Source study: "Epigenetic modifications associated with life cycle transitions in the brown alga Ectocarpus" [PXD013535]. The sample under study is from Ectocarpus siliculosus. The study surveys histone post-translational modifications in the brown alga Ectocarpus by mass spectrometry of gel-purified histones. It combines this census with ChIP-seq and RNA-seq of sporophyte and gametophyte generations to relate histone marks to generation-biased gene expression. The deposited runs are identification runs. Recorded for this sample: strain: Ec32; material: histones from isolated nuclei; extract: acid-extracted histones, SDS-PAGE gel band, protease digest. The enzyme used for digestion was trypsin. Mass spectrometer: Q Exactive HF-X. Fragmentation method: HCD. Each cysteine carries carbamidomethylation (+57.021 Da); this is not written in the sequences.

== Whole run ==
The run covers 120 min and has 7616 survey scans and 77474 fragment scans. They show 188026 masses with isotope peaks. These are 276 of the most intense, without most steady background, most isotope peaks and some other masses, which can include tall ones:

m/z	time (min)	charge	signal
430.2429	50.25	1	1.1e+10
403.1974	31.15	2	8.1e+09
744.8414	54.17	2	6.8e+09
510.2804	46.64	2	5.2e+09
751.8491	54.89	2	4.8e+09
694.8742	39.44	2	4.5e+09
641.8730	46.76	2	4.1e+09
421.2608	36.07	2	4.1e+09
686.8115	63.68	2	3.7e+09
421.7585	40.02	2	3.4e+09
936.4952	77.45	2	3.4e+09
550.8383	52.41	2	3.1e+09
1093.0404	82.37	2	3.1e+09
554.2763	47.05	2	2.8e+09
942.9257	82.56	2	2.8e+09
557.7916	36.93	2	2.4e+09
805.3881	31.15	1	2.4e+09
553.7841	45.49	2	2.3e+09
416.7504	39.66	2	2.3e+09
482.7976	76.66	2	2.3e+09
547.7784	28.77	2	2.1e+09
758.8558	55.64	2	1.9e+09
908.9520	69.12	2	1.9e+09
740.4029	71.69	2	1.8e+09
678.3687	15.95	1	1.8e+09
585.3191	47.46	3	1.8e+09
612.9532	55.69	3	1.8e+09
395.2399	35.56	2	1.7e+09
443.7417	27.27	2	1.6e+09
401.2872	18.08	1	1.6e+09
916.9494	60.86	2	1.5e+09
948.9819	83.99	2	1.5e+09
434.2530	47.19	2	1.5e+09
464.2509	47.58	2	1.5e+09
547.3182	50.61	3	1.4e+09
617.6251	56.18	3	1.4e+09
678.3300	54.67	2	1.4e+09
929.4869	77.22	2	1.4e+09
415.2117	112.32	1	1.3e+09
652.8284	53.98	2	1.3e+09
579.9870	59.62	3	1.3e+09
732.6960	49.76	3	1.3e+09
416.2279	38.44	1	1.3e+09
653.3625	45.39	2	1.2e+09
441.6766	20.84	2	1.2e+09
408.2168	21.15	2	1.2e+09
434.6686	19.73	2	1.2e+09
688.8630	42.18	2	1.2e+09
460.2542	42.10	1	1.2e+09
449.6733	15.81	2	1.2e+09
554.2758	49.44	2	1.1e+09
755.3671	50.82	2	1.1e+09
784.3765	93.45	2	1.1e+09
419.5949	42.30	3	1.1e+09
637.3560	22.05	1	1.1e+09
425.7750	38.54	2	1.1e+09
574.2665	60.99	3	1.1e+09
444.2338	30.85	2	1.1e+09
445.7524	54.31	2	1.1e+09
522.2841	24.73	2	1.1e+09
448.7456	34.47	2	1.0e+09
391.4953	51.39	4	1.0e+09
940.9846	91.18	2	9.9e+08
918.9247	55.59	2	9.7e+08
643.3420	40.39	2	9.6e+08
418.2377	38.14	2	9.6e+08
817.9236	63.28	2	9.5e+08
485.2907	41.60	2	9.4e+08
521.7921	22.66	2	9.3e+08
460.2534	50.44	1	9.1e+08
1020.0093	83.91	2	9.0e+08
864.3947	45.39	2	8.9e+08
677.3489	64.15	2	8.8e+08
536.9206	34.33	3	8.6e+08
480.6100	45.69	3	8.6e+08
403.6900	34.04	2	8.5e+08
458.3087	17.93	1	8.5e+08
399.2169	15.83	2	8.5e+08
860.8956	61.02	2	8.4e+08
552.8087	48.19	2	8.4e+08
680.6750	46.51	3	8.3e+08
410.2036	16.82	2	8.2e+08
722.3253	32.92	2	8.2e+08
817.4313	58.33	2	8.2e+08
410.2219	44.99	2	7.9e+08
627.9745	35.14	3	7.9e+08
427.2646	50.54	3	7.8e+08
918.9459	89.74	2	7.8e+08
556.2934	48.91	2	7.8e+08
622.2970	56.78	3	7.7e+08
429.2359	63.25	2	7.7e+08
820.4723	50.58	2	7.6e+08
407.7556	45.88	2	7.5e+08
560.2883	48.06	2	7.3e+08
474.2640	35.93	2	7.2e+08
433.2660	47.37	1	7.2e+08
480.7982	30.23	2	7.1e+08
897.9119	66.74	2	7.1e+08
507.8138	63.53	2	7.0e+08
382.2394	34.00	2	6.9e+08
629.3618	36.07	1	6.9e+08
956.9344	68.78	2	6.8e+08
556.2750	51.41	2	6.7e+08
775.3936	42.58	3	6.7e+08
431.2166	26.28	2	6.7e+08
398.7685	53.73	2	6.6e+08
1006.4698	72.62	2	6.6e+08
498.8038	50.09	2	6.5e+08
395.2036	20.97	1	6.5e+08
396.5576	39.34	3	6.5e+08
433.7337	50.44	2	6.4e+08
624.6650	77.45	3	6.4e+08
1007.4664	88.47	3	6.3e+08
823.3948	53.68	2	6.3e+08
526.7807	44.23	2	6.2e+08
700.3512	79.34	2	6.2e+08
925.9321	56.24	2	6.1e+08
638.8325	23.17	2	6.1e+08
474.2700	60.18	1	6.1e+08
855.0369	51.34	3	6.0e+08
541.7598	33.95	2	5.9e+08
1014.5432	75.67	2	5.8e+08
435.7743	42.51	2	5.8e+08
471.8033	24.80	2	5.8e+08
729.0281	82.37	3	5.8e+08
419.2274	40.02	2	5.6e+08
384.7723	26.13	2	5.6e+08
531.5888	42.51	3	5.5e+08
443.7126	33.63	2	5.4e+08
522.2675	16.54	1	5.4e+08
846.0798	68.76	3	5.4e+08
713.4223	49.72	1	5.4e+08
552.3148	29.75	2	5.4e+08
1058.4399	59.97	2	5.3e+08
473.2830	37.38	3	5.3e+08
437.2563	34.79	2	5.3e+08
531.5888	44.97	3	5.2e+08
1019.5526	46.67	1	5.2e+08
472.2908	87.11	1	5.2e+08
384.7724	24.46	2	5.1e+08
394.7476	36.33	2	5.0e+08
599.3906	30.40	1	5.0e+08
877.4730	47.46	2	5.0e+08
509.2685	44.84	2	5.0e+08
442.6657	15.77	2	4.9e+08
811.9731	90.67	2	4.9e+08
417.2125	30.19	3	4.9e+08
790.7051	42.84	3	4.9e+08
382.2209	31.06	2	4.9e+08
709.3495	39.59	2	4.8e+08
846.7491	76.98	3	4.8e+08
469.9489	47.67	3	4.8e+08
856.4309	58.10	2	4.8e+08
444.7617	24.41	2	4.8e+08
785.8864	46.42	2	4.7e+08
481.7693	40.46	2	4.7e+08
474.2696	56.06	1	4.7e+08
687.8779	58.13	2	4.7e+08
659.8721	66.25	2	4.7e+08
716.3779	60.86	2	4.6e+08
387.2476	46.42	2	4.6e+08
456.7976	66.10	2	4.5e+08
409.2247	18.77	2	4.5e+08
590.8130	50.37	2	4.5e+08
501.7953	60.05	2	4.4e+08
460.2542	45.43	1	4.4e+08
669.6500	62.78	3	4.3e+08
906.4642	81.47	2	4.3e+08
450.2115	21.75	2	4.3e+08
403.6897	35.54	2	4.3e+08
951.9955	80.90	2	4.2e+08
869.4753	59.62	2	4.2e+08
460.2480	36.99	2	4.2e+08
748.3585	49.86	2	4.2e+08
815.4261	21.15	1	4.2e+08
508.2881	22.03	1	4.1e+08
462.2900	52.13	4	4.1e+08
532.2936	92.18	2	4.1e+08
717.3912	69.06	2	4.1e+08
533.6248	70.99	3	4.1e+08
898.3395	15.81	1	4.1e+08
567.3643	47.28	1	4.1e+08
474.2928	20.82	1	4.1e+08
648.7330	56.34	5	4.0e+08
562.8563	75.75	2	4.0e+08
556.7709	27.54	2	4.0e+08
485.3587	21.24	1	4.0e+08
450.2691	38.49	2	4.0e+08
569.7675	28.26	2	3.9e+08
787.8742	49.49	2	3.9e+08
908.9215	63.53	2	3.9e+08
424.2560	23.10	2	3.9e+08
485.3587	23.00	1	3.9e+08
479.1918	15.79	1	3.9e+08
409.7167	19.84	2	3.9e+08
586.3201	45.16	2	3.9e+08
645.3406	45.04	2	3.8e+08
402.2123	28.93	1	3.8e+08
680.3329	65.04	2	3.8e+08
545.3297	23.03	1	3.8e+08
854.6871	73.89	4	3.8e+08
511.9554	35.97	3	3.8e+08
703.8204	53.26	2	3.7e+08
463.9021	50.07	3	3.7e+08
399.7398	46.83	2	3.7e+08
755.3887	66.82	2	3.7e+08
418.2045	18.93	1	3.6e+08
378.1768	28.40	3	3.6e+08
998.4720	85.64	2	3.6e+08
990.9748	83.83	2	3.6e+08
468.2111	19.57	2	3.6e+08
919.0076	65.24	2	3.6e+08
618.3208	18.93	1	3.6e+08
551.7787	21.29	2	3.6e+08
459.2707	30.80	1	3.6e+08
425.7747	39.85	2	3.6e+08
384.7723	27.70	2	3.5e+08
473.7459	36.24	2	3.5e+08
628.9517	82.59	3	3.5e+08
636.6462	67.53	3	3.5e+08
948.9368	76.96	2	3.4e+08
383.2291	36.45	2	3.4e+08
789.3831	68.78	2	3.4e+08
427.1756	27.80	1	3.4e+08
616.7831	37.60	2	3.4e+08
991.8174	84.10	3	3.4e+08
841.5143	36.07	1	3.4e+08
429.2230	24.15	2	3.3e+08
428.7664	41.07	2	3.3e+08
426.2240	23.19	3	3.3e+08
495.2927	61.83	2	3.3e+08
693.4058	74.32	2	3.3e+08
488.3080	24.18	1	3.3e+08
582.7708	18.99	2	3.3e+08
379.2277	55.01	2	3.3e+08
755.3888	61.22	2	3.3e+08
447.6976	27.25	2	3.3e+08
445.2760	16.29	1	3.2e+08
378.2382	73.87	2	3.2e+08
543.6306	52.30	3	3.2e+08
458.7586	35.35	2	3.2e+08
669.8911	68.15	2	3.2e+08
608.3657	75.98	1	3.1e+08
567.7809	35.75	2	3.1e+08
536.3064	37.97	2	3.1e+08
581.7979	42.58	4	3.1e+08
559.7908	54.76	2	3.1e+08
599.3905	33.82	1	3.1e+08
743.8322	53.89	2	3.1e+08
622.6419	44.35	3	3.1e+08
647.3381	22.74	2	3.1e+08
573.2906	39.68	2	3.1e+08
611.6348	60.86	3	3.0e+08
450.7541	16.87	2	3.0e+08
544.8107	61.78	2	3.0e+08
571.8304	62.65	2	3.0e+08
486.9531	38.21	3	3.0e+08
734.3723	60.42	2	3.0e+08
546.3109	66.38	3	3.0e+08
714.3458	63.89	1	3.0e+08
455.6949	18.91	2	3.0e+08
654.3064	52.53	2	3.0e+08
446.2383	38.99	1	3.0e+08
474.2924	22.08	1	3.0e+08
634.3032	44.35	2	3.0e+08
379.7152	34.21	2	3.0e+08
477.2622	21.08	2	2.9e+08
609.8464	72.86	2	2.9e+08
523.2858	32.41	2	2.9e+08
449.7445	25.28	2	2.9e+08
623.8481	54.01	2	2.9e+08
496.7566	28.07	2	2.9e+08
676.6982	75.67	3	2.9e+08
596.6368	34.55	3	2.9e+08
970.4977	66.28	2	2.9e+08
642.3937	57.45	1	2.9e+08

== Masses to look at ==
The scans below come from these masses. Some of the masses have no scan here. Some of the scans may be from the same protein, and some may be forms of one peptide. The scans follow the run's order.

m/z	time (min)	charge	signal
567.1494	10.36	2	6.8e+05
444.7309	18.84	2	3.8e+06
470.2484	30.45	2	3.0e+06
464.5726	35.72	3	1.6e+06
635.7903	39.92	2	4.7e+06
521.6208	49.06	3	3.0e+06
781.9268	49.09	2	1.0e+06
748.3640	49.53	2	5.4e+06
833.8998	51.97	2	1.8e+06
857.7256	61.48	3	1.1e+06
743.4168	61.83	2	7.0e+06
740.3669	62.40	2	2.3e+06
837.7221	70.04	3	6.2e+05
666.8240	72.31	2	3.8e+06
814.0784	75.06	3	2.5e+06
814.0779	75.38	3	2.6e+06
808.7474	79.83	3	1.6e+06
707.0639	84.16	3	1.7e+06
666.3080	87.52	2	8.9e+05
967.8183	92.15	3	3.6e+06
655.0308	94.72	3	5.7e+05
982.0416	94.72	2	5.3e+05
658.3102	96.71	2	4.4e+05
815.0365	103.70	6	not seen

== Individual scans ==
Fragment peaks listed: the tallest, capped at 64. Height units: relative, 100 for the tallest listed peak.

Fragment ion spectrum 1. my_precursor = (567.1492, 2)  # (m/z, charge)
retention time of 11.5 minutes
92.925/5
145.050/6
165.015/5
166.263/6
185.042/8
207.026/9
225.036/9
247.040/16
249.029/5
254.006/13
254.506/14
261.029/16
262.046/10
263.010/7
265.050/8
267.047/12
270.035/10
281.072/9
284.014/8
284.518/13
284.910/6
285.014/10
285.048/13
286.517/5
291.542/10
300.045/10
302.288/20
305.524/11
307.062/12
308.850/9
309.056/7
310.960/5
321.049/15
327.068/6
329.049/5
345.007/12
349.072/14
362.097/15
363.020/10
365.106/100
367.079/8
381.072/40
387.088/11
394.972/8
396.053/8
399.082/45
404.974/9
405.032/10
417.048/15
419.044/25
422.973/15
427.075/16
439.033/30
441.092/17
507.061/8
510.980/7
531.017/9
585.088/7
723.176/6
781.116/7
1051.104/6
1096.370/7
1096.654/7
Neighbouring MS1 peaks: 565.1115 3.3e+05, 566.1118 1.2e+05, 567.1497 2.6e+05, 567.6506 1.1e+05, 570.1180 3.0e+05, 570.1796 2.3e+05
Assigned peaks: none made
Best match: not identified

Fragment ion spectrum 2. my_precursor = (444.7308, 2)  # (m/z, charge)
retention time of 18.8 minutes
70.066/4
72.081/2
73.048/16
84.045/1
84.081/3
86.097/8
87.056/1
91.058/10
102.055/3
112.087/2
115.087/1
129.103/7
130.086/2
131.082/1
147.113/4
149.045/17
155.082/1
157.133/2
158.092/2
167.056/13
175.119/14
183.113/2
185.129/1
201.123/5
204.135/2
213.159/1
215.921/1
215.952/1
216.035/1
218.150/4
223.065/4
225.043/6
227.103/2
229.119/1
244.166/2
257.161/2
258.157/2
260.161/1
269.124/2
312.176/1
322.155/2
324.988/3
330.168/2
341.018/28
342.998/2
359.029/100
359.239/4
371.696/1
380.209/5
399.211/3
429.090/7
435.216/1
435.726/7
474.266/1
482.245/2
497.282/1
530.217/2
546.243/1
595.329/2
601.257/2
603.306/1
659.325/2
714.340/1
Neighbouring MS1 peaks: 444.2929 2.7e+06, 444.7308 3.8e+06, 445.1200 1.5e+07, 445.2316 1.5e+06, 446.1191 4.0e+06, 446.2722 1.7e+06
Assigned peaks: y1 at 175.119, y3 at 359.239, y4 at 474.266, y5 at 603.306, y6^2+ at 380.209, b4 at 530.217, b5 at 601.257, b6 at 714.340, y1-17 at 158.092, y6-17^2+ at 371.696, b2-17 at 269.124, a1 at 102.055, a2 at 258.157, precursor-18^2+ at 435.726, imm E-18 at 84.045, imm L/I at 86.097, imm R-17 at 112.087
Best match: EREDALR
Confidence: 99%
Close rivals: none found
Source protein: RNA helicase (Esi_0186_0022, D8LH21)

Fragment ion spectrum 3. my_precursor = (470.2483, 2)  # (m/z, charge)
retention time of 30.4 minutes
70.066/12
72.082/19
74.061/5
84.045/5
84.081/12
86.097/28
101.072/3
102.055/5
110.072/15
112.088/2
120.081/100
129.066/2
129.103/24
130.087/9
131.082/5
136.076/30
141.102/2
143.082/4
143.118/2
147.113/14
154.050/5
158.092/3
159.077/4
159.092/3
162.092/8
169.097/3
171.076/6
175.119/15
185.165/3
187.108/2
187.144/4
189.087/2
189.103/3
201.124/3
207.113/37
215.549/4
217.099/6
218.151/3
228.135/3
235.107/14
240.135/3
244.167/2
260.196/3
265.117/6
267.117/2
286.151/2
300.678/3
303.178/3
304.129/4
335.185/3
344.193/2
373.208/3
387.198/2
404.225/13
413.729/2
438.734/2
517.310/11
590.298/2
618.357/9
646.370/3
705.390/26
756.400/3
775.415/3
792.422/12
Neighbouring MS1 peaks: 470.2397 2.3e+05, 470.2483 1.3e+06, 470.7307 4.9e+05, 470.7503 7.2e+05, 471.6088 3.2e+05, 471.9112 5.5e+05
Assigned peaks: y1 at 175.119, y2 at 303.178, y3 at 404.225, y4 at 517.310, y5 at 618.357, y6 at 705.390, y7 at 792.422, b2 at 235.107, y1-17 at 158.092, y2-17 at 286.151, y3-17 at 387.198, y5-18^2+ at 300.678, y6-18^2+ at 344.193, b2-18 at 217.099, b3-18 at 304.129, a2 at 207.113, int. ST-18 at 171.076, int. ST at 189.087, imm T at 74.061, imm Q-17 at 84.045, imm L/I at 86.097, imm Q at 101.072, imm R-17 at 112.088, imm F at 120.081
Best match: FSSTLTQR
Confidence: 99%
Close rivals: none found
Source protein: Dihydroxy-acid dehydratase, N-termnial part (DAD, D7FUH0)

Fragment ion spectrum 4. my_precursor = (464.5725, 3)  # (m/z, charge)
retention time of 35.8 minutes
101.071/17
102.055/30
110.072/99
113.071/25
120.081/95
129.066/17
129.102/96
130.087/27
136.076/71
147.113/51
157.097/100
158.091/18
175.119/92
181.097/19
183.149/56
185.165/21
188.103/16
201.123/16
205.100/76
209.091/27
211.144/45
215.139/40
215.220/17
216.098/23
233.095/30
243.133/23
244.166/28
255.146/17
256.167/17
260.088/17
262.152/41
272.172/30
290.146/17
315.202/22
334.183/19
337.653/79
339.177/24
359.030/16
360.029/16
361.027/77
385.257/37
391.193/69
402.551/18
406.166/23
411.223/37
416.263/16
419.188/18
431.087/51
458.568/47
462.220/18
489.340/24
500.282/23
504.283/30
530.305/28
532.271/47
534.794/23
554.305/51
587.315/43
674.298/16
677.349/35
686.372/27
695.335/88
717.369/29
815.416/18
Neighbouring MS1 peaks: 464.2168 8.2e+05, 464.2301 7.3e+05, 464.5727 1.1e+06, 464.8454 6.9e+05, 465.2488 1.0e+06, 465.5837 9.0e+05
Assigned peaks: y1 at 175.119, y2 at 272.172, y3 at 385.257, y4 at 500.282, y5 at 587.315, y9^2+ at 534.794, y10^3+ at 402.551, y1-17 at 158.091, y2-17 at 255.146, b4-18 at 462.220, b6-18 at 674.298, b6-18^2+ at 337.653, a1 at 102.055, precursor-18^3+ at 458.568, imm H at 110.072
Best match: EGHRPDLSDLPR
Confidence: 99%
Close rivals: none found
Source protein: Isochorismatase (mxcF, D8LSP5)

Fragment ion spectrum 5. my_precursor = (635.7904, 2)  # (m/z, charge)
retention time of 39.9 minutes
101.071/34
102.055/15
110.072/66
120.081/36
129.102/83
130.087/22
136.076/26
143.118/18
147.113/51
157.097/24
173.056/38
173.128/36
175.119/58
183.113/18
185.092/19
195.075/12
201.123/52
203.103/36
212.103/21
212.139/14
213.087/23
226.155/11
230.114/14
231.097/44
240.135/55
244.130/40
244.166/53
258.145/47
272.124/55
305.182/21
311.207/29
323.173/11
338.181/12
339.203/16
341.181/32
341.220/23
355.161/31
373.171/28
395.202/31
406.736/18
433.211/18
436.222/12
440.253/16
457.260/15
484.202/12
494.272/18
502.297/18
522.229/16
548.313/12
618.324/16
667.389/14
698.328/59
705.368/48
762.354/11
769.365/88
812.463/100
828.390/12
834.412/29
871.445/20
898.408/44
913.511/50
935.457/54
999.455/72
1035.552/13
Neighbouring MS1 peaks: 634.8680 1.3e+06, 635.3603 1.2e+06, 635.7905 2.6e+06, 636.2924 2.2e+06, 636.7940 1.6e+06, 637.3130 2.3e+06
Assigned peaks: y1 at 175.119, y2 at 338.181, y3 at 395.202, y4 at 494.272, y6 at 698.328, y7 at 769.365, y8 at 898.408, y9 at 999.455, b2 at 173.056, b3 at 272.124, b4 at 373.171, y7-64 at 705.368, y8-64 at 834.412, y9-64 at 935.457, b4-18 at 355.161, b5-18 at 484.202, a3 at 244.130, int. GVT-18 at 240.135, int. GVT at 258.145, imm E at 102.055, imm Y at 136.076
Best match: DGVTEAGM(ox)VGYR
Confidence: 99%
Close rivals: none found
Source protein: Dihydroxy-acid dehydratase, N-termnial part (DAD, D7FUH0)

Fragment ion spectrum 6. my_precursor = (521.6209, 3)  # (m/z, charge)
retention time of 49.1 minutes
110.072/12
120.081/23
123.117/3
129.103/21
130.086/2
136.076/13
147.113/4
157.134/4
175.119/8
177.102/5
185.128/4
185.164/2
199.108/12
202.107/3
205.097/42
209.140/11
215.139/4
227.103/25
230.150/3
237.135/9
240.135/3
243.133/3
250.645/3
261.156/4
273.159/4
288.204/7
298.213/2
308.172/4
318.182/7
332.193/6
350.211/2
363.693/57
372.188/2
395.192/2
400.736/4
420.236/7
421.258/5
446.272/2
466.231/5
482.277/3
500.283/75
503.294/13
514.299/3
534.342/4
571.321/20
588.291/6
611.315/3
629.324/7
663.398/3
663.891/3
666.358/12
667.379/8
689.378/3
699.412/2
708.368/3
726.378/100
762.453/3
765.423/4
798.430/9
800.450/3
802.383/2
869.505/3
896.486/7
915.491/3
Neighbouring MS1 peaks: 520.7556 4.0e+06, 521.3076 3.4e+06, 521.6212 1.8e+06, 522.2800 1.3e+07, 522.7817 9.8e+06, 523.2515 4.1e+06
Assigned peaks: y1 at 175.119, y2 at 288.204, y4 at 446.272, y5 at 503.294, y6 at 666.358, y7 at 765.423, b7 at 798.430, b3-17^2+ at 177.102, b12-18^2+ at 629.324, imm Y at 136.076
Best match: VNRPSIMVYGGTIR
Confidence: 90%
Close rivals: none found
Source protein: Dihydroxy-acid dehydratase, N-termnial part (DAD, D7FUH0)
Another precursor seems to contribute: HVAILLDTKGPEIR, 3+, precursor 521.31. Ions: b2 at 237.135, b3 at 308.172, b4 at 421.258, y4 at 514.299, b5 at 534.342, y5 at 571.321, y6 at 699.412, b7 at 762.453, y8 at 915.491

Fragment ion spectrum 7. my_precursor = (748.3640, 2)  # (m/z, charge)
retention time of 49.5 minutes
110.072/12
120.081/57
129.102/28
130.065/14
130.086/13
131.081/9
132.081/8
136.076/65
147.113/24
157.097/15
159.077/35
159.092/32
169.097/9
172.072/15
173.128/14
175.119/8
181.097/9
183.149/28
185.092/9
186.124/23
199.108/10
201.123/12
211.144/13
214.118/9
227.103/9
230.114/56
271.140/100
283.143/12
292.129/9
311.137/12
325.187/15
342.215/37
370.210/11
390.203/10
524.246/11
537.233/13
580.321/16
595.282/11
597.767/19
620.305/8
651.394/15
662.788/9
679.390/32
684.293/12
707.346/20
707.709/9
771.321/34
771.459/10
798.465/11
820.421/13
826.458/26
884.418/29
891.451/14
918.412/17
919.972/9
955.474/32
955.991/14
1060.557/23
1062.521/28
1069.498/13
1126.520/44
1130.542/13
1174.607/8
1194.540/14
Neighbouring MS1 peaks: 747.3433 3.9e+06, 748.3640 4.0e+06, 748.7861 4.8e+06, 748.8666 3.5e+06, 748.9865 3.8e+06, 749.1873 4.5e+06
Assigned peaks: y1 at 147.113, y3 at 390.203, y4 at 537.233, y7 at 884.418, y9 at 1069.498, y10 at 1126.520, b2 at 157.097, b3 at 271.140, b4 at 370.210, y1-17 at 130.086, y5-64 at 620.305, y7-64 at 820.421, y8-64 at 891.451, y10-64 at 1062.521, b6-17 at 524.246, b7-17 at 595.282, a2 at 129.102, a4 at 342.215, imm F at 120.081
Best match: VGNVGNALSFM(ox)NEK
Confidence: 99%
Close rivals: none found
Source protein: RNA helicase (Esi_0186_0022, D8LH21)

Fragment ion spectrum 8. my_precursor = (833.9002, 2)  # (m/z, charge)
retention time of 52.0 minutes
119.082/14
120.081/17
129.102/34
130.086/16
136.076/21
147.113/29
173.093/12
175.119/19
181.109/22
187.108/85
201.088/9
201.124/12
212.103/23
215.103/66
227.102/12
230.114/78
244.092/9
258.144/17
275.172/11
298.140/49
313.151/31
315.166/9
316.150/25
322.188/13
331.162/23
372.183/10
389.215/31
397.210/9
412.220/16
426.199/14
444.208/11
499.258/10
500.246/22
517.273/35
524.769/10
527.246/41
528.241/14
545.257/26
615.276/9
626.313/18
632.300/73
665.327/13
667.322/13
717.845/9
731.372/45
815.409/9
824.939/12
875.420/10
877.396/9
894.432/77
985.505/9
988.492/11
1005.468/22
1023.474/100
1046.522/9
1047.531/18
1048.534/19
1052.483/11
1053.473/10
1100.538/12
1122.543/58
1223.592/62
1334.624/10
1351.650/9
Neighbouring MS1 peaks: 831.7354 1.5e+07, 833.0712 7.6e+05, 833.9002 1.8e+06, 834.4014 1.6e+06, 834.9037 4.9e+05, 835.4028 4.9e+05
Assigned peaks: y1 at 147.113, y2 at 275.172, y3 at 389.215, y4 at 517.273, y5 at 632.300, y6 at 731.372, y7 at 894.432, y8 at 1023.474, y9 at 1122.543, y10 at 1223.592, y11 at 1351.650, b2 at 215.103, b3 at 316.150, b4 at 444.208, b5 at 545.257, y1-18 at 129.102, y1-17 at 130.086, y2-17 at 258.144, y4-17 at 500.246, y5-17 at 615.276, y8-18 at 1005.468, y11-17 at 1334.624, y11-18^2+ at 667.322, y12-18^2+ at 717.845, b3-18 at 298.140, b4-18 at 426.199, b5-18 at 527.246, b6-18 at 626.313, a2 at 187.108, int. VT at 201.124, int. TQ-18 at 212.103, int. TQ at 230.114, int. DQ at 244.092, int. TQT-18 at 313.151, int. TQT at 331.162, imm Y at 136.076
Best match: DVTQTVEYVDQNQK
Confidence: 99%
Close rivals: none found
Source protein: RNA helicase (Esi_0186_0022, D8LH21)

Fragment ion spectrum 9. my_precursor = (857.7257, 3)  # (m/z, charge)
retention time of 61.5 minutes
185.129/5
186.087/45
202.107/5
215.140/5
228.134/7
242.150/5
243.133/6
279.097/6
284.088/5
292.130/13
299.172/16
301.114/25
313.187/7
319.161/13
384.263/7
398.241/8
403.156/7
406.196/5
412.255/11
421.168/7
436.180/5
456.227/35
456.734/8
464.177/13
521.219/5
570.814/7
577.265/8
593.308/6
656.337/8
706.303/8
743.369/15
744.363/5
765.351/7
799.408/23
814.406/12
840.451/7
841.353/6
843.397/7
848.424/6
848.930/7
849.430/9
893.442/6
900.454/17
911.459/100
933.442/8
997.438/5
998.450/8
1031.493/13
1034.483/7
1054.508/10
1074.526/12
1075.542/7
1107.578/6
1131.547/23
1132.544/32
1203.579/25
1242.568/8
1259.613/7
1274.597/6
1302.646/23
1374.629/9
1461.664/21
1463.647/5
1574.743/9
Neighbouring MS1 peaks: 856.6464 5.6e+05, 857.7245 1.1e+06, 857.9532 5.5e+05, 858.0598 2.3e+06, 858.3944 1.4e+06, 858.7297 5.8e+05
Assigned peaks: y3 at 319.161, y4 at 456.227, y6 at 656.337, y7 at 743.369, y8 at 814.406, y9 at 911.459, y10 at 1074.526, y11 at 1131.547, y12 at 1259.613, y13 at 1374.629, y14 at 1461.664, y15 at 1574.743, y17^2+ at 933.442, y19^2+ at 1054.508, b2 at 186.087, b3 at 301.114, b4 at 464.177, b5 at 577.265, b6 at 706.303, b8 at 997.438, y9-18 at 893.442, y12-17 at 1242.568, y16-17^2+ at 843.397, b3-17 at 284.088, a4 at 436.180, int. LE-28 at 215.140, int. QL at 242.150, int. LE at 243.133, int. DY at 279.097, int. YQ at 292.130, int. YLE at 406.196, int. PASSIH at 593.308
Best match: NADYLEYQLSDQGYPASSIHGDK
Confidence: 99%
Close rivals: none found
Source protein: RNA helicase (Esi_0186_0022, D8LH21)
Another precursor seems to contribute: IAAGVVATMTPNADNLR, 2+, precursor 857.45. Ions: b2 at 185.129, b4 at 313.187, b5 at 412.255, y7 at 799.408, y8 at 900.454, y9 at 1031.493, y10 at 1132.544, y11 at 1203.579, y12 at 1302.646

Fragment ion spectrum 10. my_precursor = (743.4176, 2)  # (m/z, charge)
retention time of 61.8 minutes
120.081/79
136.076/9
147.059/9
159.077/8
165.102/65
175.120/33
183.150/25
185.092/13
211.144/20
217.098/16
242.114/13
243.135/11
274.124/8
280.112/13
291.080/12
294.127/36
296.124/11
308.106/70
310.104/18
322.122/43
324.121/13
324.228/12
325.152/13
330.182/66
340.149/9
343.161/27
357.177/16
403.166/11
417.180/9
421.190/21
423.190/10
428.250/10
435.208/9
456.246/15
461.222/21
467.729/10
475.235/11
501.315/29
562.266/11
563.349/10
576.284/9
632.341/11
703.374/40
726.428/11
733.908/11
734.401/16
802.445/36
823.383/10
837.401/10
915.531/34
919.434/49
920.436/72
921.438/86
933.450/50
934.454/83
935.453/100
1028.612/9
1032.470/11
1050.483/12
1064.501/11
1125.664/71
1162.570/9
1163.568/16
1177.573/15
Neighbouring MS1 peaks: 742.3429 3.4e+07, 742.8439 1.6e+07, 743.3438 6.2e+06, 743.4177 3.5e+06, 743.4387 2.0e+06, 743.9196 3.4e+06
Assigned peaks: y1 at 175.120, y6 at 632.341, y7 at 703.374, y8 at 802.445, y9 at 915.531, y10 at 1028.612, y11 at 1125.664, b2 at 159.077, b3-18 at 242.114, b4-18 at 343.161
Best match: TGTTPILVATDVAAR
Confidence: 99%
Close rivals: none found
Source protein: RNA helicase (Esi_0186_0022, D8LH21)

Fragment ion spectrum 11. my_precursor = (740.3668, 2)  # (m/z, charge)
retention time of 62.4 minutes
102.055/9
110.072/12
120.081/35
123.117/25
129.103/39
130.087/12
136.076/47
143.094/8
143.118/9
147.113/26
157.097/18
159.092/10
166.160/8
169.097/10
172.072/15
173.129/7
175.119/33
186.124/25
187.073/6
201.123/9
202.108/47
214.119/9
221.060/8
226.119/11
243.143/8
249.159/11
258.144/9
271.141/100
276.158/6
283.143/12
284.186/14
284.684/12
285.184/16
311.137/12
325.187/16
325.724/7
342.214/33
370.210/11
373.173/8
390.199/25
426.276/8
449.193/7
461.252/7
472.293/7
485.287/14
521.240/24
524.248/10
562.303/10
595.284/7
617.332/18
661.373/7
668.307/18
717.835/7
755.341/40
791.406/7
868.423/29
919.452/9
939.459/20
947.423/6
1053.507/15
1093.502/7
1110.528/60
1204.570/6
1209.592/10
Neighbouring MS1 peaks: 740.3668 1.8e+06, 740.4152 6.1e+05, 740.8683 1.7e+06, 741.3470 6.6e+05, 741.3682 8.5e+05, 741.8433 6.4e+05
Compared with scan 7, the neutral mass is about 15.99 Da lighter. The peaks in common include scan 7's b2, b3, b4, y1 and y3. Moved by the same mass: scan 7's y4 to 521.240, y7 to 868.423, y9 to 1053.507, y10 to 1110.528.
Assigned peaks: y1 at 147.113, y2 at 276.158, y3 at 390.199, y4 at 521.240, y5 at 668.307, y6 at 755.341, y7 at 868.423, y8 at 939.459, y9 at 1053.507, y10 at 1110.528, y11 at 1209.592, b2 at 157.097, b3 at 271.141, b4 at 370.210, b12 at 1204.570, y1-17 at 130.087, y2-18 at 258.144, y3-17 at 373.173, y10-17 at 1093.502, b6-17 at 524.248, b7-17 at 595.284, a2 at 129.103, a3 at 243.143, a4 at 342.214, int. GN at 172.072, int. LS-28 at 173.129, int. NV-28 at 186.124, int. LS at 201.123, int. NV at 214.119, imm E at 102.055, imm F at 120.081
Best match: VGNVGNALSFMNEK
Confidence: 99%
Close rivals: none found
Source protein: RNA helicase (Esi_0186_0022, D8LH21)

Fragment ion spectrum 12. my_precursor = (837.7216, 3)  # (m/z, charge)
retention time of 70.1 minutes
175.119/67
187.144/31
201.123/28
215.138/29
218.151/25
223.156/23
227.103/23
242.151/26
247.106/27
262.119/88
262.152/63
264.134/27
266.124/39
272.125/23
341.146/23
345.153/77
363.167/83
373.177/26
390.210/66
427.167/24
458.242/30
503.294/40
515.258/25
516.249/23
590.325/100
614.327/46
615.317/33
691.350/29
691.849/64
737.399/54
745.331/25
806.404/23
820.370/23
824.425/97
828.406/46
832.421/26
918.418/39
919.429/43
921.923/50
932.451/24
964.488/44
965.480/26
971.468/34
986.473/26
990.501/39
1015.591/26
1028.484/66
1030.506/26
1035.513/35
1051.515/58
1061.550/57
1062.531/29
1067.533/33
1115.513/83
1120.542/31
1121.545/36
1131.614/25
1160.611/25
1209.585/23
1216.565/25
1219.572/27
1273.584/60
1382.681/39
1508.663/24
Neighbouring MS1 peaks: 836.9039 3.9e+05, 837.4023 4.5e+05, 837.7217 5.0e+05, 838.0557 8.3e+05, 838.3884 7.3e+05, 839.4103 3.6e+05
Assigned peaks: y1 at 175.119, y2 at 262.152, y3 at 390.210, y4 at 503.294, y5 at 590.325, y6 at 737.399, y7 at 824.425, y8 at 971.468, y9 at 1028.484, y10 at 1115.513, y11 at 1216.565, y12 at 1273.584, b2 at 262.119, b3 at 363.167, y9-64 at 964.488, y10-64 at 1051.515, y12-64 at 1209.585, y14-18^2+ at 745.331, b3-18 at 345.153, b4-18 at 458.242, b5-18 at 515.258, b5-17 at 516.249, b6-18 at 614.327, b6-17 at 615.317, int. TI-28 at 187.144, int. IS at 201.123, int. TI at 215.138, int. LQ at 242.151
Best match: FNTIGVSDGISM(ox)GTSGM(ox)SFSLQSR
Confidence: 99%
Close rivals: none found
Source protein: Dihydroxy-acid dehydratase, N-termnial part (DAD, D7FUH0)

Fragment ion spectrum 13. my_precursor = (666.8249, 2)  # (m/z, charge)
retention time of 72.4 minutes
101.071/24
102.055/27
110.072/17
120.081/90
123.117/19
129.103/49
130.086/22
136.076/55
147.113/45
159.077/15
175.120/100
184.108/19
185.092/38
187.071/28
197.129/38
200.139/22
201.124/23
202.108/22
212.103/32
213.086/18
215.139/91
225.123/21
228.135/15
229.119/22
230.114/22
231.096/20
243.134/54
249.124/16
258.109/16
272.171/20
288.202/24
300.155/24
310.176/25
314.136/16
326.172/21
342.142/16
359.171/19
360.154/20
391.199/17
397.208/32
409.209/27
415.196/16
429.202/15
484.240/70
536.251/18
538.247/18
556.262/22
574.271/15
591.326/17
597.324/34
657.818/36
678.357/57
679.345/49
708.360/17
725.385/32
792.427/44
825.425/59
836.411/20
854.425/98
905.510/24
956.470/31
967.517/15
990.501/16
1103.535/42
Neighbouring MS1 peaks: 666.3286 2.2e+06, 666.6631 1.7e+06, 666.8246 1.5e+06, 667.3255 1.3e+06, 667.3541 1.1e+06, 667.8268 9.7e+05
Assigned peaks: y1 at 175.120, y2 at 272.171, y5 at 591.326, y6 at 678.357, y7 at 825.425, y8 at 956.470, y9 at 1103.535, b2 at 230.114, b2-18 at 212.103, b2-17 at 213.086, b3-18 at 359.171, b3-17 at 360.154, a1 at 101.071, precursor-18^2+ at 657.818, imm F at 120.081
Best match: QTFMFSATFPR
Confidence: 99%
Close rivals: none found
Source protein: RNA helicase (Esi_0186_0022, D8LH21)
Another precursor seems to contribute: ELTTEIDNNIEQISSYK, 3+, precursor 666.33. Ions: y1 at 147.113, b2 at 243.134, y2 at 310.176, y3 at 397.208, y4 at 484.240, b5 at 574.271, y5 at 597.324, y6 at 725.385, y7 at 854.425, y8 at 967.517

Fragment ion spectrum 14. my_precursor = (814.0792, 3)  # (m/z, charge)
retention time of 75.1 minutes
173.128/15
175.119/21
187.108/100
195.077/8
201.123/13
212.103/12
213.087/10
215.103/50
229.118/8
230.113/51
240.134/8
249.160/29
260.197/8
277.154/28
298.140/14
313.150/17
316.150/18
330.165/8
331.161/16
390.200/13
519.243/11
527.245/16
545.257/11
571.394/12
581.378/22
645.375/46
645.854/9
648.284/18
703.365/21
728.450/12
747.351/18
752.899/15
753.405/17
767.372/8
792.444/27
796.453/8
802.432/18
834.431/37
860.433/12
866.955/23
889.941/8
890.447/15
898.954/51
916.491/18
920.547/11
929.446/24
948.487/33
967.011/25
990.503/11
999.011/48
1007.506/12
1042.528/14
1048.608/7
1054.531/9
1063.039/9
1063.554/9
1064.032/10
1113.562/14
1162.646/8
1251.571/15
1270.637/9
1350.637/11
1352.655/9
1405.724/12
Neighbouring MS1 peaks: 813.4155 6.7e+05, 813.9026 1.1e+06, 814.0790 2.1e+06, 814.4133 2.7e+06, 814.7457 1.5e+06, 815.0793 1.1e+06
Compared with scan 8, this peptide measures about 773.43 Da heavier. Recurring here: scan 8's b2, b3 and b5. Shifted by that mass: that scan's y3 to 1162.646 (y9 here), y5 to 1405.724 (y11 here).
Assigned peaks: y1 at 175.119, y5 at 645.375, y6 at 792.444, y9 at 1162.646, y10^2+ at 645.854, y11 at 1405.724, y11^2+ at 703.365, y12^2+ at 752.899, y13^2+ at 834.431, y14^2+ at 898.954, y15^2+ at 948.487, y16^2+ at 999.011, y17^2+ at 1063.039, y18^2+ at 1113.562, b2 at 215.103, b3 at 316.150, b5 at 545.257, y5-64 at 581.378, y6-64 at 728.450, y13-64^2+ at 802.432, y14-64^2+ at 866.955, y14-18^2+ at 889.941, y14-17^2+ at 890.447, y15-64^2+ at 916.491, y16-64^2+ at 967.011, y16-17^2+ at 990.503, y17-17^2+ at 1054.531, b3-18 at 298.140, b5-18 at 527.245, a2 at 187.108, int. VT-28 at 173.128, int. VT at 201.123, int. TQ-18 at 212.103, int. VE at 229.118, int. TQ at 230.113, int. TQT-18 at 313.150, int. TVE at 330.165, int. TQT at 331.161, y12^2+ M+1 at 753.405
Best match: DVTQTVEYVDQNQKFPM(ox)LLR
Confidence: 99%
Close rivals: none found
Source protein: RNA helicase (Esi_0186_0022, D8LH21)

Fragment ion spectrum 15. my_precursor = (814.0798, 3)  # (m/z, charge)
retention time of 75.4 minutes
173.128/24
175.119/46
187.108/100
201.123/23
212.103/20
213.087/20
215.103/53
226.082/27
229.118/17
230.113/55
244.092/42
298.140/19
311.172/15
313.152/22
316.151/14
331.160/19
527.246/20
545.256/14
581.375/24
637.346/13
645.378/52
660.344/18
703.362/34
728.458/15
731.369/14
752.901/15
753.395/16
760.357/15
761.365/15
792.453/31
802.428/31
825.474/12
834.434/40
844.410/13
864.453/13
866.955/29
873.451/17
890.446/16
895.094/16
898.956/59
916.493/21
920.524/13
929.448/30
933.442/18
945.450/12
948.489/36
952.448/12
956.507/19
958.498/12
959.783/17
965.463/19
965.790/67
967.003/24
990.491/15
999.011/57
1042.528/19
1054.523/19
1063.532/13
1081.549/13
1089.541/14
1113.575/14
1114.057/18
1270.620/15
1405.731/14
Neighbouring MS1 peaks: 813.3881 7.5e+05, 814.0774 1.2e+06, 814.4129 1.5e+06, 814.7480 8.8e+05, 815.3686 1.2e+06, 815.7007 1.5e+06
Same precursor as scan 14 and at about the same time. The peaks in common include scan 14's y11, y11^2+, y12^2+, y13^2+, y14^2+, y15^2+, y16^2+ and y18^2+.
Assigned peaks: y1 at 175.119, y5 at 645.378, y11 at 1405.731, y11^2+ at 703.362, y12^2+ at 752.901, y13^2+ at 834.434, y14^2+ at 898.956, y15^2+ at 948.489, y16^2+ at 999.011, y18^2+ at 1113.575, b2 at 215.103, b3 at 316.151, b5 at 545.256, y5-64 at 581.375, y10-17^2+ at 637.346, y14-64^2+ at 866.955, y14-17^2+ at 890.446, y15-64^2+ at 916.493, y16-17^2+ at 990.491, y17-17^2+ at 1054.523, b3-18 at 298.140, b5-18 at 527.246, a2 at 187.108, int. VT-28 at 173.128, int. VT at 201.123, int. TQ-18 at 212.103, int. VE at 229.118, int. TQ at 230.113, int. DQ at 244.092, int. TQT-18 at 313.152, int. TQT at 331.160
Best match: DVTQTVEYVDQNQKFPM(ox)LLR
Confidence: 99%
Close rivals: none found
Source protein: RNA helicase (Esi_0186_0022, D8LH21)

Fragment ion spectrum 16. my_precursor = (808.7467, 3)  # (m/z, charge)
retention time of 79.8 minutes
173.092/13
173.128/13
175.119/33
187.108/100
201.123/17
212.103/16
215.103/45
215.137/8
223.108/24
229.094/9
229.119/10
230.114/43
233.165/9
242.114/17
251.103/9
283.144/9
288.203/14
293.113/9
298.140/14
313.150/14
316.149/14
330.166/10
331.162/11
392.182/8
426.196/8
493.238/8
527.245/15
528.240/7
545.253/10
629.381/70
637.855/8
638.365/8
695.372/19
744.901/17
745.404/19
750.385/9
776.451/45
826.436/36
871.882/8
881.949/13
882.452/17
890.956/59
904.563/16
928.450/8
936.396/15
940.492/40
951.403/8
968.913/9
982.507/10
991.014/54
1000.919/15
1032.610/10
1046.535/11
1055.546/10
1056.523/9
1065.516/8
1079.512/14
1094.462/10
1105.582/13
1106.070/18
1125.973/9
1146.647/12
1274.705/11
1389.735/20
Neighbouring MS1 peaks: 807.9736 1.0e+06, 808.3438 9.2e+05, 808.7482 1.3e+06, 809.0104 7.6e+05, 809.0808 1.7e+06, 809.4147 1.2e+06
Compared with scan 14, the neutral mass is about 16.00 Da lighter. The peaks in common include that scan's b2, b3, b5 and y1. Shifted by that mass, divided by the ion's charge: that scan's y5 to 629.381, y6 to 776.451, y9 to 1146.647, y10^2+ to 637.855, y11 to 1389.735.
Assigned peaks: y1 at 175.119, y2 at 288.203, y5 at 629.381, y6 at 776.451, y8 at 1032.610, y9 at 1146.647, y10 at 1274.705, y10^2+ at 637.855, y11 at 1389.735, y11^2+ at 695.372, y12^2+ at 744.901, y13^2+ at 826.436, y14^2+ at 890.956, y15^2+ at 940.492, y16^2+ at 991.014, b2 at 215.103, b3 at 316.149, b5 at 545.253, y14-18^2+ at 881.949, y14-17^2+ at 882.452, y16-17^2+ at 982.507, y17-17^2+ at 1046.535, b3-18 at 298.140, b4-18 at 426.196, b5-18 at 527.245, a2 at 187.108, int. VT-28 at 173.128, int. VT at 201.123, int. TQ-18 at 212.103, int. VE at 229.119, int. TQ at 230.114, int. EY at 293.113, int. TQT-18 at 313.150, int. TVE at 330.166, int. TQT at 331.162, int. VEY at 392.182, y12^2+ M+1 at 745.404
Best match: DVTQTVEYVDQNQKFPMLLR
Confidence: 99%
Close rivals: none found
Source protein: RNA helicase (Esi_0186_0022, D8LH21)

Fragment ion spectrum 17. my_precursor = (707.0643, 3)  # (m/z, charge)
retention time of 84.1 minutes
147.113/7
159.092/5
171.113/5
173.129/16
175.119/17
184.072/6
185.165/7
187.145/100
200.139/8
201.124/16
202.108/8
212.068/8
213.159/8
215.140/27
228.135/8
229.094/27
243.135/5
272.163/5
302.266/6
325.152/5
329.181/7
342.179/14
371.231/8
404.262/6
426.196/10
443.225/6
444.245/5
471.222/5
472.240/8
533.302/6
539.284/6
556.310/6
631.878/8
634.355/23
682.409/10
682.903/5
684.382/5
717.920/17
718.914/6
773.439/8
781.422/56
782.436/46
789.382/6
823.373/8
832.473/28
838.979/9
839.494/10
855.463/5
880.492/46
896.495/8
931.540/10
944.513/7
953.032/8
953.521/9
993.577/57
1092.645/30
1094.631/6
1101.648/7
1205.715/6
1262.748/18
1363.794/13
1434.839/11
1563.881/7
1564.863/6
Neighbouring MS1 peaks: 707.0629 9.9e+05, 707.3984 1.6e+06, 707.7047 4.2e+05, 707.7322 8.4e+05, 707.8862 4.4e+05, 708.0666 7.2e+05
Assigned peaks: y1 at 175.119, y3 at 404.262, y4 at 533.302, y5 at 634.355, y6 at 781.422, y7 at 880.492, y8 at 993.577, y9 at 1092.645, y10 at 1205.715, y11 at 1262.748, y11^2+ at 631.878, y12 at 1363.794, y12^2+ at 682.409, y13 at 1434.839, y13^2+ at 717.920, y14 at 1563.881, y14^2+ at 782.436, y15^2+ at 838.979, y17^2+ at 953.032, b2 at 215.140, b3 at 329.181, b4 at 443.225, b5 at 556.310, y14-18^2+ at 773.439, y17-17^2+ at 944.513, b4-17 at 426.196, b5-17 at 539.284, a2 at 187.145, int. GL at 171.113, int. LV-28 at 185.165, int. LN-28 at 200.139, int. LV at 213.159, int. LN at 228.135, int. NN at 229.094, int. LE at 243.135, int. TGL at 272.163, int. LNN at 342.179, int. TGLV at 371.231, int. NNLE at 471.222
Best match: TLNNLEATGLVLVFTETKR
Confidence: 99%
Close rivals: none found
Source protein: RNA helicase (Esi_0186_0022, D8LH21)

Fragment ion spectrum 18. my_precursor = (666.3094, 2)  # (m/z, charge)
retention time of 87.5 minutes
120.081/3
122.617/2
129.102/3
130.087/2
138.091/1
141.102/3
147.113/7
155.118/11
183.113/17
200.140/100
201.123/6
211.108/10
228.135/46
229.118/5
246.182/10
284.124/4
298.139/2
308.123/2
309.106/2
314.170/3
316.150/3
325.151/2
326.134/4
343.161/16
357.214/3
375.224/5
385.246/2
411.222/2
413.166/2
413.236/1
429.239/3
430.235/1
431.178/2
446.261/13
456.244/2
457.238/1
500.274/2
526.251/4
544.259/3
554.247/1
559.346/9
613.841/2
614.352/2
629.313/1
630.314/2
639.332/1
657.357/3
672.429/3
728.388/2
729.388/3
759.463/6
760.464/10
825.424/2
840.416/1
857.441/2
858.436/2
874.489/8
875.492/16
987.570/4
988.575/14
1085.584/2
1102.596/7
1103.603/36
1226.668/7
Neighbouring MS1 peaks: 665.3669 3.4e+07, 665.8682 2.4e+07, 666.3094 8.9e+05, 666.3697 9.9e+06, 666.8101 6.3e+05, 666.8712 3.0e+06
Assigned peaks: y7 at 825.424, imm F at 120.081
Best match: (pyro)-QTFM(ox)FSATFPR
Confidence: 60%
Close rivals: none found
Source protein: RNA helicase (Esi_0186_0022, D8LH21), if the peptide is right
Another precursor seems to contribute: NLDLDSIIAEVK, 2+, precursor 665.37. Ions: y1 at 147.113, b2 at 228.135, y2 at 246.182, b3 at 343.161, y3 at 375.224, y4 at 446.261, b4 at 456.244, y5 at 559.346, y6 at 672.429, y7 at 759.463, y8 at 874.489, y9 at 987.570, y10 at 1102.596

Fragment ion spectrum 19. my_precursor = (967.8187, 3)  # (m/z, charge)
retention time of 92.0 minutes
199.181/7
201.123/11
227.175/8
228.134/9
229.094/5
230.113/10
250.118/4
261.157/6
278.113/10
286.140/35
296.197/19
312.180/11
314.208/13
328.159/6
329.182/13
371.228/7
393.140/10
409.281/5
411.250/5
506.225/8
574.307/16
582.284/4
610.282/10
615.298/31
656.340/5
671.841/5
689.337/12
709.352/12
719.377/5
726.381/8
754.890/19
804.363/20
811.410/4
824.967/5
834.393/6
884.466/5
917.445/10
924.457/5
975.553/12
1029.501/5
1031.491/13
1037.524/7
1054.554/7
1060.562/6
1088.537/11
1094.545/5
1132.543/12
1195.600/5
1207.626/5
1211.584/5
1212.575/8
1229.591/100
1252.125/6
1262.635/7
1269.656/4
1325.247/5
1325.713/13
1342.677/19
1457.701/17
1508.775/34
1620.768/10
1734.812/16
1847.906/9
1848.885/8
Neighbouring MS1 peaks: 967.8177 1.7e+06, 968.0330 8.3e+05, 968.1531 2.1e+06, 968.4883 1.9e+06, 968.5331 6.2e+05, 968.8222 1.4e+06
Assigned peaks: y2 at 312.180, y3 at 411.250, y4 at 574.307, y5 at 689.337, y6 at 804.363, y7 at 917.445, y8 at 1031.491, y9 at 1132.543, y10 at 1229.591, y10^2+ at 615.298, y11 at 1342.677, y11^2+ at 671.841, y12 at 1457.701, y13 at 1620.768, y14 at 1734.812, y15 at 1847.906, y15^2+ at 924.457, y18^2+ at 1088.537, y21^2+ at 1252.125, b3 at 286.140, b7 at 726.381, b10 at 1054.554, y10-18 at 1211.584, y10-17 at 1212.575, y17-17^2+ at 1029.501, b6-17 at 610.282, b7-17 at 709.352, b10-17 at 1037.524, int. VT at 201.123, int. IN at 228.134, int. NN at 229.094, int. TQ at 230.113, int. NY-28 at 250.118, int. NY at 278.113, int. NNV at 328.159, int. VTQ at 329.182, int. NYD at 393.140, int. INYD at 506.225
Best match: GLDINNVTQVINYDLPTNIDDYVHR
Confidence: 99%
Close rivals: none found
Source protein: RNA helicase (Esi_0186_0022, D8LH21)
Another precursor seems to contribute: IISIPGFIQDYNTIVNK, 2+, precursor 968.03. Ions: b2 at 227.175, y2 at 261.157, b3 at 314.208, y9 at 1094.545, y10 at 1207.626, y13 at 1508.775

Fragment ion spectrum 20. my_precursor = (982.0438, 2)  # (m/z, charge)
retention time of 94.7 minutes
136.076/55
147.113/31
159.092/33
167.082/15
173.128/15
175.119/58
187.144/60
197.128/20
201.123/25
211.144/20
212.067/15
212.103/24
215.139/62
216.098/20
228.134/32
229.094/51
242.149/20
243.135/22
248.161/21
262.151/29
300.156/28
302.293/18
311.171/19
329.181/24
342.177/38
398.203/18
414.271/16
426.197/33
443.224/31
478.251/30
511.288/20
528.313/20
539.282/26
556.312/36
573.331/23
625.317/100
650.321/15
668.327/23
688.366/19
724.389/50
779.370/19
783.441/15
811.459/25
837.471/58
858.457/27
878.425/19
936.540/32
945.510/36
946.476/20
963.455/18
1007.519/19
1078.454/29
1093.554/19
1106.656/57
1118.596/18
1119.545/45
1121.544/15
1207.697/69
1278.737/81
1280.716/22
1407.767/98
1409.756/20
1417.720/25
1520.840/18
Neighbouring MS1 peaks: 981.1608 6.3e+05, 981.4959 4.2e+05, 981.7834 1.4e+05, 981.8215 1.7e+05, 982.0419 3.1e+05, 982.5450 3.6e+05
Compared with scan 17, this peptide measures about 156.10 Da lighter. The peaks in common include that scan's b2, b3, b4 and b5. Shifted by that mass: that scan's y3 to 248.161 (y2 here), y5 to 478.251 (y4 here), y6 to 625.317 (y5 here), y7 to 724.389 (y6 here), y8 to 837.471 (y7 here).
Assigned peaks: y1 at 147.113, y2 at 248.161, y4 at 478.251, y5 at 625.317, y6 at 724.389, y7 at 837.471, y8 at 936.540, y10 at 1106.656, y11 at 1207.697, y12 at 1278.737, y13 at 1407.767, y14 at 1520.840, b2 at 215.139, b3 at 329.181, b4 at 443.224, b5 at 556.312, b2-18 at 197.128, b3-18 at 311.171, b4-17 at 426.197, b5-17 at 539.282, b6-17 at 668.327, a2 at 187.144, a5 at 528.313, int. LN at 228.134, int. NN at 229.094, int. LE at 243.135, int. LNN at 342.177
Best match: TLNNLEATGLVLVFTETK
Confidence: 99%
Close rivals: none found
Source protein: RNA helicase (Esi_0186_0022, D8LH21)

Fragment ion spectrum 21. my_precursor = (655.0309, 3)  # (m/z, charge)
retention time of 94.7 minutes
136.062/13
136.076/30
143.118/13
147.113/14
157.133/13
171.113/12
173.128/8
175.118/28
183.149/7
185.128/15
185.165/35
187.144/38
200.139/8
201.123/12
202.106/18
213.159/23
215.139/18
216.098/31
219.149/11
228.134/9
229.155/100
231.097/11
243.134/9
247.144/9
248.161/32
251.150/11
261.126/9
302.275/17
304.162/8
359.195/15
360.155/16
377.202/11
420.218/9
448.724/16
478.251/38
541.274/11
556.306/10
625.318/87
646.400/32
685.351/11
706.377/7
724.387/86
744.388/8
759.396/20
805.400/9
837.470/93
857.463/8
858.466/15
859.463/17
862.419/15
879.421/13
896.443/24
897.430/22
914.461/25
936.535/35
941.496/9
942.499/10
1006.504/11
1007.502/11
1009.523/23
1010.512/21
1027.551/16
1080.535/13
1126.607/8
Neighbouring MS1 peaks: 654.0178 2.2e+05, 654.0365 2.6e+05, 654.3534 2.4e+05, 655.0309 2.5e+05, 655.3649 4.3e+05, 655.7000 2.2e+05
Same neutral mass as scan 20, at another charge and at about the same time. Recurring here: scan 20's b5, y1, y2, y4, y5, y6, y7 and y8.
Assigned peaks: y1 at 147.113, y2 at 248.161, y3 at 377.202, y4 at 478.251, y5 at 625.318, y6 at 724.387, y7 at 837.470, y8 at 936.535, b2 at 215.139, b5 at 556.306, b6 at 685.351, b9 at 914.461, b10 at 1027.551, b11 at 1126.607, y3-18 at 359.195, y5-18^2+ at 304.162, y6-18 at 706.377, b9-18 at 896.443, b9-17 at 897.430, b10-18 at 1009.523, b10-17 at 1010.512, a2 at 187.144, int. GL-28 at 143.118, int. GL at 171.113, int. LV-28 at 185.165, int. LN-28 at 200.139, int. LV at 213.159, int. VF-28 at 219.149, int. LN at 228.134, int. TE at 231.097, int. LE at 243.134, int. VF at 247.144
Best match: TLNNLEATGLVLVFTETK
Confidence: 99%
Close rivals: none found
Source protein: RNA helicase (Esi_0186_0022, D8LH21)

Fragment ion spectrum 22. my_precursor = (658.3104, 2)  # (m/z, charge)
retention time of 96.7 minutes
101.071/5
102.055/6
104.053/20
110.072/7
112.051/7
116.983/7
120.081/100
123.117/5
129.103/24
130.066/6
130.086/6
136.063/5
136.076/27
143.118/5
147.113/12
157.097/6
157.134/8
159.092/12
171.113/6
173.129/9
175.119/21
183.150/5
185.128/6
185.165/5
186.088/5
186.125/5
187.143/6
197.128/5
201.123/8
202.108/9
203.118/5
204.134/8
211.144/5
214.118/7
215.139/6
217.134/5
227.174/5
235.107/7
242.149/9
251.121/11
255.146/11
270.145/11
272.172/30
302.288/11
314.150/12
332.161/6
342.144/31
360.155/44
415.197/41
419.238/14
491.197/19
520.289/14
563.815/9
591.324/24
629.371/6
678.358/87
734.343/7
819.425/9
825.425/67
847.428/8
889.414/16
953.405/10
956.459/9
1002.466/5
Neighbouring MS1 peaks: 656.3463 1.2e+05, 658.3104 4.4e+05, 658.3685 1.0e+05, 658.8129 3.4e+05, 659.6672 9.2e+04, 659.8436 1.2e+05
Against scan 13, the neutral mass is about 17.03 Da lighter. Shared peaks include scan 13's y1, y2, y5, y6, y7 and y8.
Assigned peaks: y1 at 175.119, y2 at 272.172, y3 at 419.238, y4 at 520.289, y5 at 591.324, y6 at 678.358, y7 at 825.425, y8 at 956.459, b3 at 360.155, b4 at 491.197, y2-17 at 255.146, b3-18 at 342.144, a3 at 332.161, int. FS at 235.107, imm Q at 101.071, imm M at 104.053, imm F at 120.081
Best match: (pyro)-QTFMFSATFPR
Confidence: 99%
Close rivals: none found
Source protein: RNA helicase (Esi_0186_0022, D8LH21)

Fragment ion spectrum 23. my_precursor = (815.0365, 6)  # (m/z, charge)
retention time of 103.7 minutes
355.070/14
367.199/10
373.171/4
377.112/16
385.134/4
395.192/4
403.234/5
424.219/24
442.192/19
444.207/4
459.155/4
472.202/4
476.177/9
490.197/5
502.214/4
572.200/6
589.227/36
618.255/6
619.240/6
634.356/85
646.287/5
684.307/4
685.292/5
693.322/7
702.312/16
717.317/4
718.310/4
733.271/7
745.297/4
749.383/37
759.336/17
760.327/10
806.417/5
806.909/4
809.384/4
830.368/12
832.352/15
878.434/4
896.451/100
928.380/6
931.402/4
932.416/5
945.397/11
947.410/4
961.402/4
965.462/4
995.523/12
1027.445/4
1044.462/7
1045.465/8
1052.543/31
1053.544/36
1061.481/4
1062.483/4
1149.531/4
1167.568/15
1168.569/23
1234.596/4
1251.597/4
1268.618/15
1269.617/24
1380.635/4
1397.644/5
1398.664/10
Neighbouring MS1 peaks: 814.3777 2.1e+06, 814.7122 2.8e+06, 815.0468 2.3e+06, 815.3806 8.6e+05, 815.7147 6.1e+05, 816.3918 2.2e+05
Assigned peaks: none made
Best match: no reliable match

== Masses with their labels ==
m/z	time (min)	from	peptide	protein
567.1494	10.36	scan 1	unknown	-
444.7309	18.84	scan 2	EREDALR	RNA helicase (D8LH21)
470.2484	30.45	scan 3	FSSTLTQR	DAD
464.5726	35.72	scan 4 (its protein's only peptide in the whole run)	EGHRPDLSDLPR	mxcF (rests on one peptide)
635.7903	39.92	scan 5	DGVTEAGM(ox)VGYR	DAD
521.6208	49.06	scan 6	VNRPSIMVYGGTIR	DAD
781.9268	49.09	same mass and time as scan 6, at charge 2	VNRPSIMVYGGTIR	DAD
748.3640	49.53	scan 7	VGNVGNALSFM(ox)NEK	RNA helicase (D8LH21)
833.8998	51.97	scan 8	DVTQTVEYVDQNQK	RNA helicase (D8LH21)
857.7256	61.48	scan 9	NADYLEYQLSDQGYPASSIHGDK	RNA helicase (D8LH21)
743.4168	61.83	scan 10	TGTTPILVATDVAAR	RNA helicase (D8LH21)
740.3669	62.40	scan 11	VGNVGNALSFMNEK	RNA helicase (D8LH21)
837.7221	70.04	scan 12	FNTIGVSDGISM(ox)GTSGM(ox)SFSLQSR	DAD
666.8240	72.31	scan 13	QTFMFSATFPR	RNA helicase (D8LH21)
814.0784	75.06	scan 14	DVTQTVEYVDQNQKFPM(ox)LLR	RNA helicase (D8LH21)
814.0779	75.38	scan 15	DVTQTVEYVDQNQKFPM(ox)LLR	RNA helicase (D8LH21)
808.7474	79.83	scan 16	DVTQTVEYVDQNQKFPMLLR	RNA helicase (D8LH21)
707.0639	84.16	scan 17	TLNNLEATGLVLVFTETKR	RNA helicase (D8LH21)
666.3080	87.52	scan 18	(pyro)-QTFM(ox)FSATFPR (uncertain)	RNA helicase (D8LH21), if the peptide is right
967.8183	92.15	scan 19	GLDINNVTQVINYDLPTNIDDYVHR	RNA helicase (D8LH21)
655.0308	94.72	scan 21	TLNNLEATGLVLVFTETK	RNA helicase (D8LH21)
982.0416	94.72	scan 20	TLNNLEATGLVLVFTETK	RNA helicase (D8LH21)
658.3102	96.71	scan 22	(pyro)-QTFMFSATFPR	RNA helicase (D8LH21)
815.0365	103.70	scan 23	unknown	-

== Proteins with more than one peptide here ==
- Scans 2, 7, 8, 9, 10, 11, 13, 14, 15, 16, 17, 19, 20, 21 and 22: 10 peptides of RNA helicase (Esi_0186_0022, D8LH21). These scans cover residues 399-409, 436-497, 501-507, 511-550 and 557-570 of its 699 residues. Scan 18 may belong here too.
- Scans 3, 5, 6 and 12: 4 peptides of Dihydroxy-acid dehydratase, N-termnial part (DAD, D7FUH0). These scans cover residues 18-25, 75-110 and 149-162 of its 312 residues.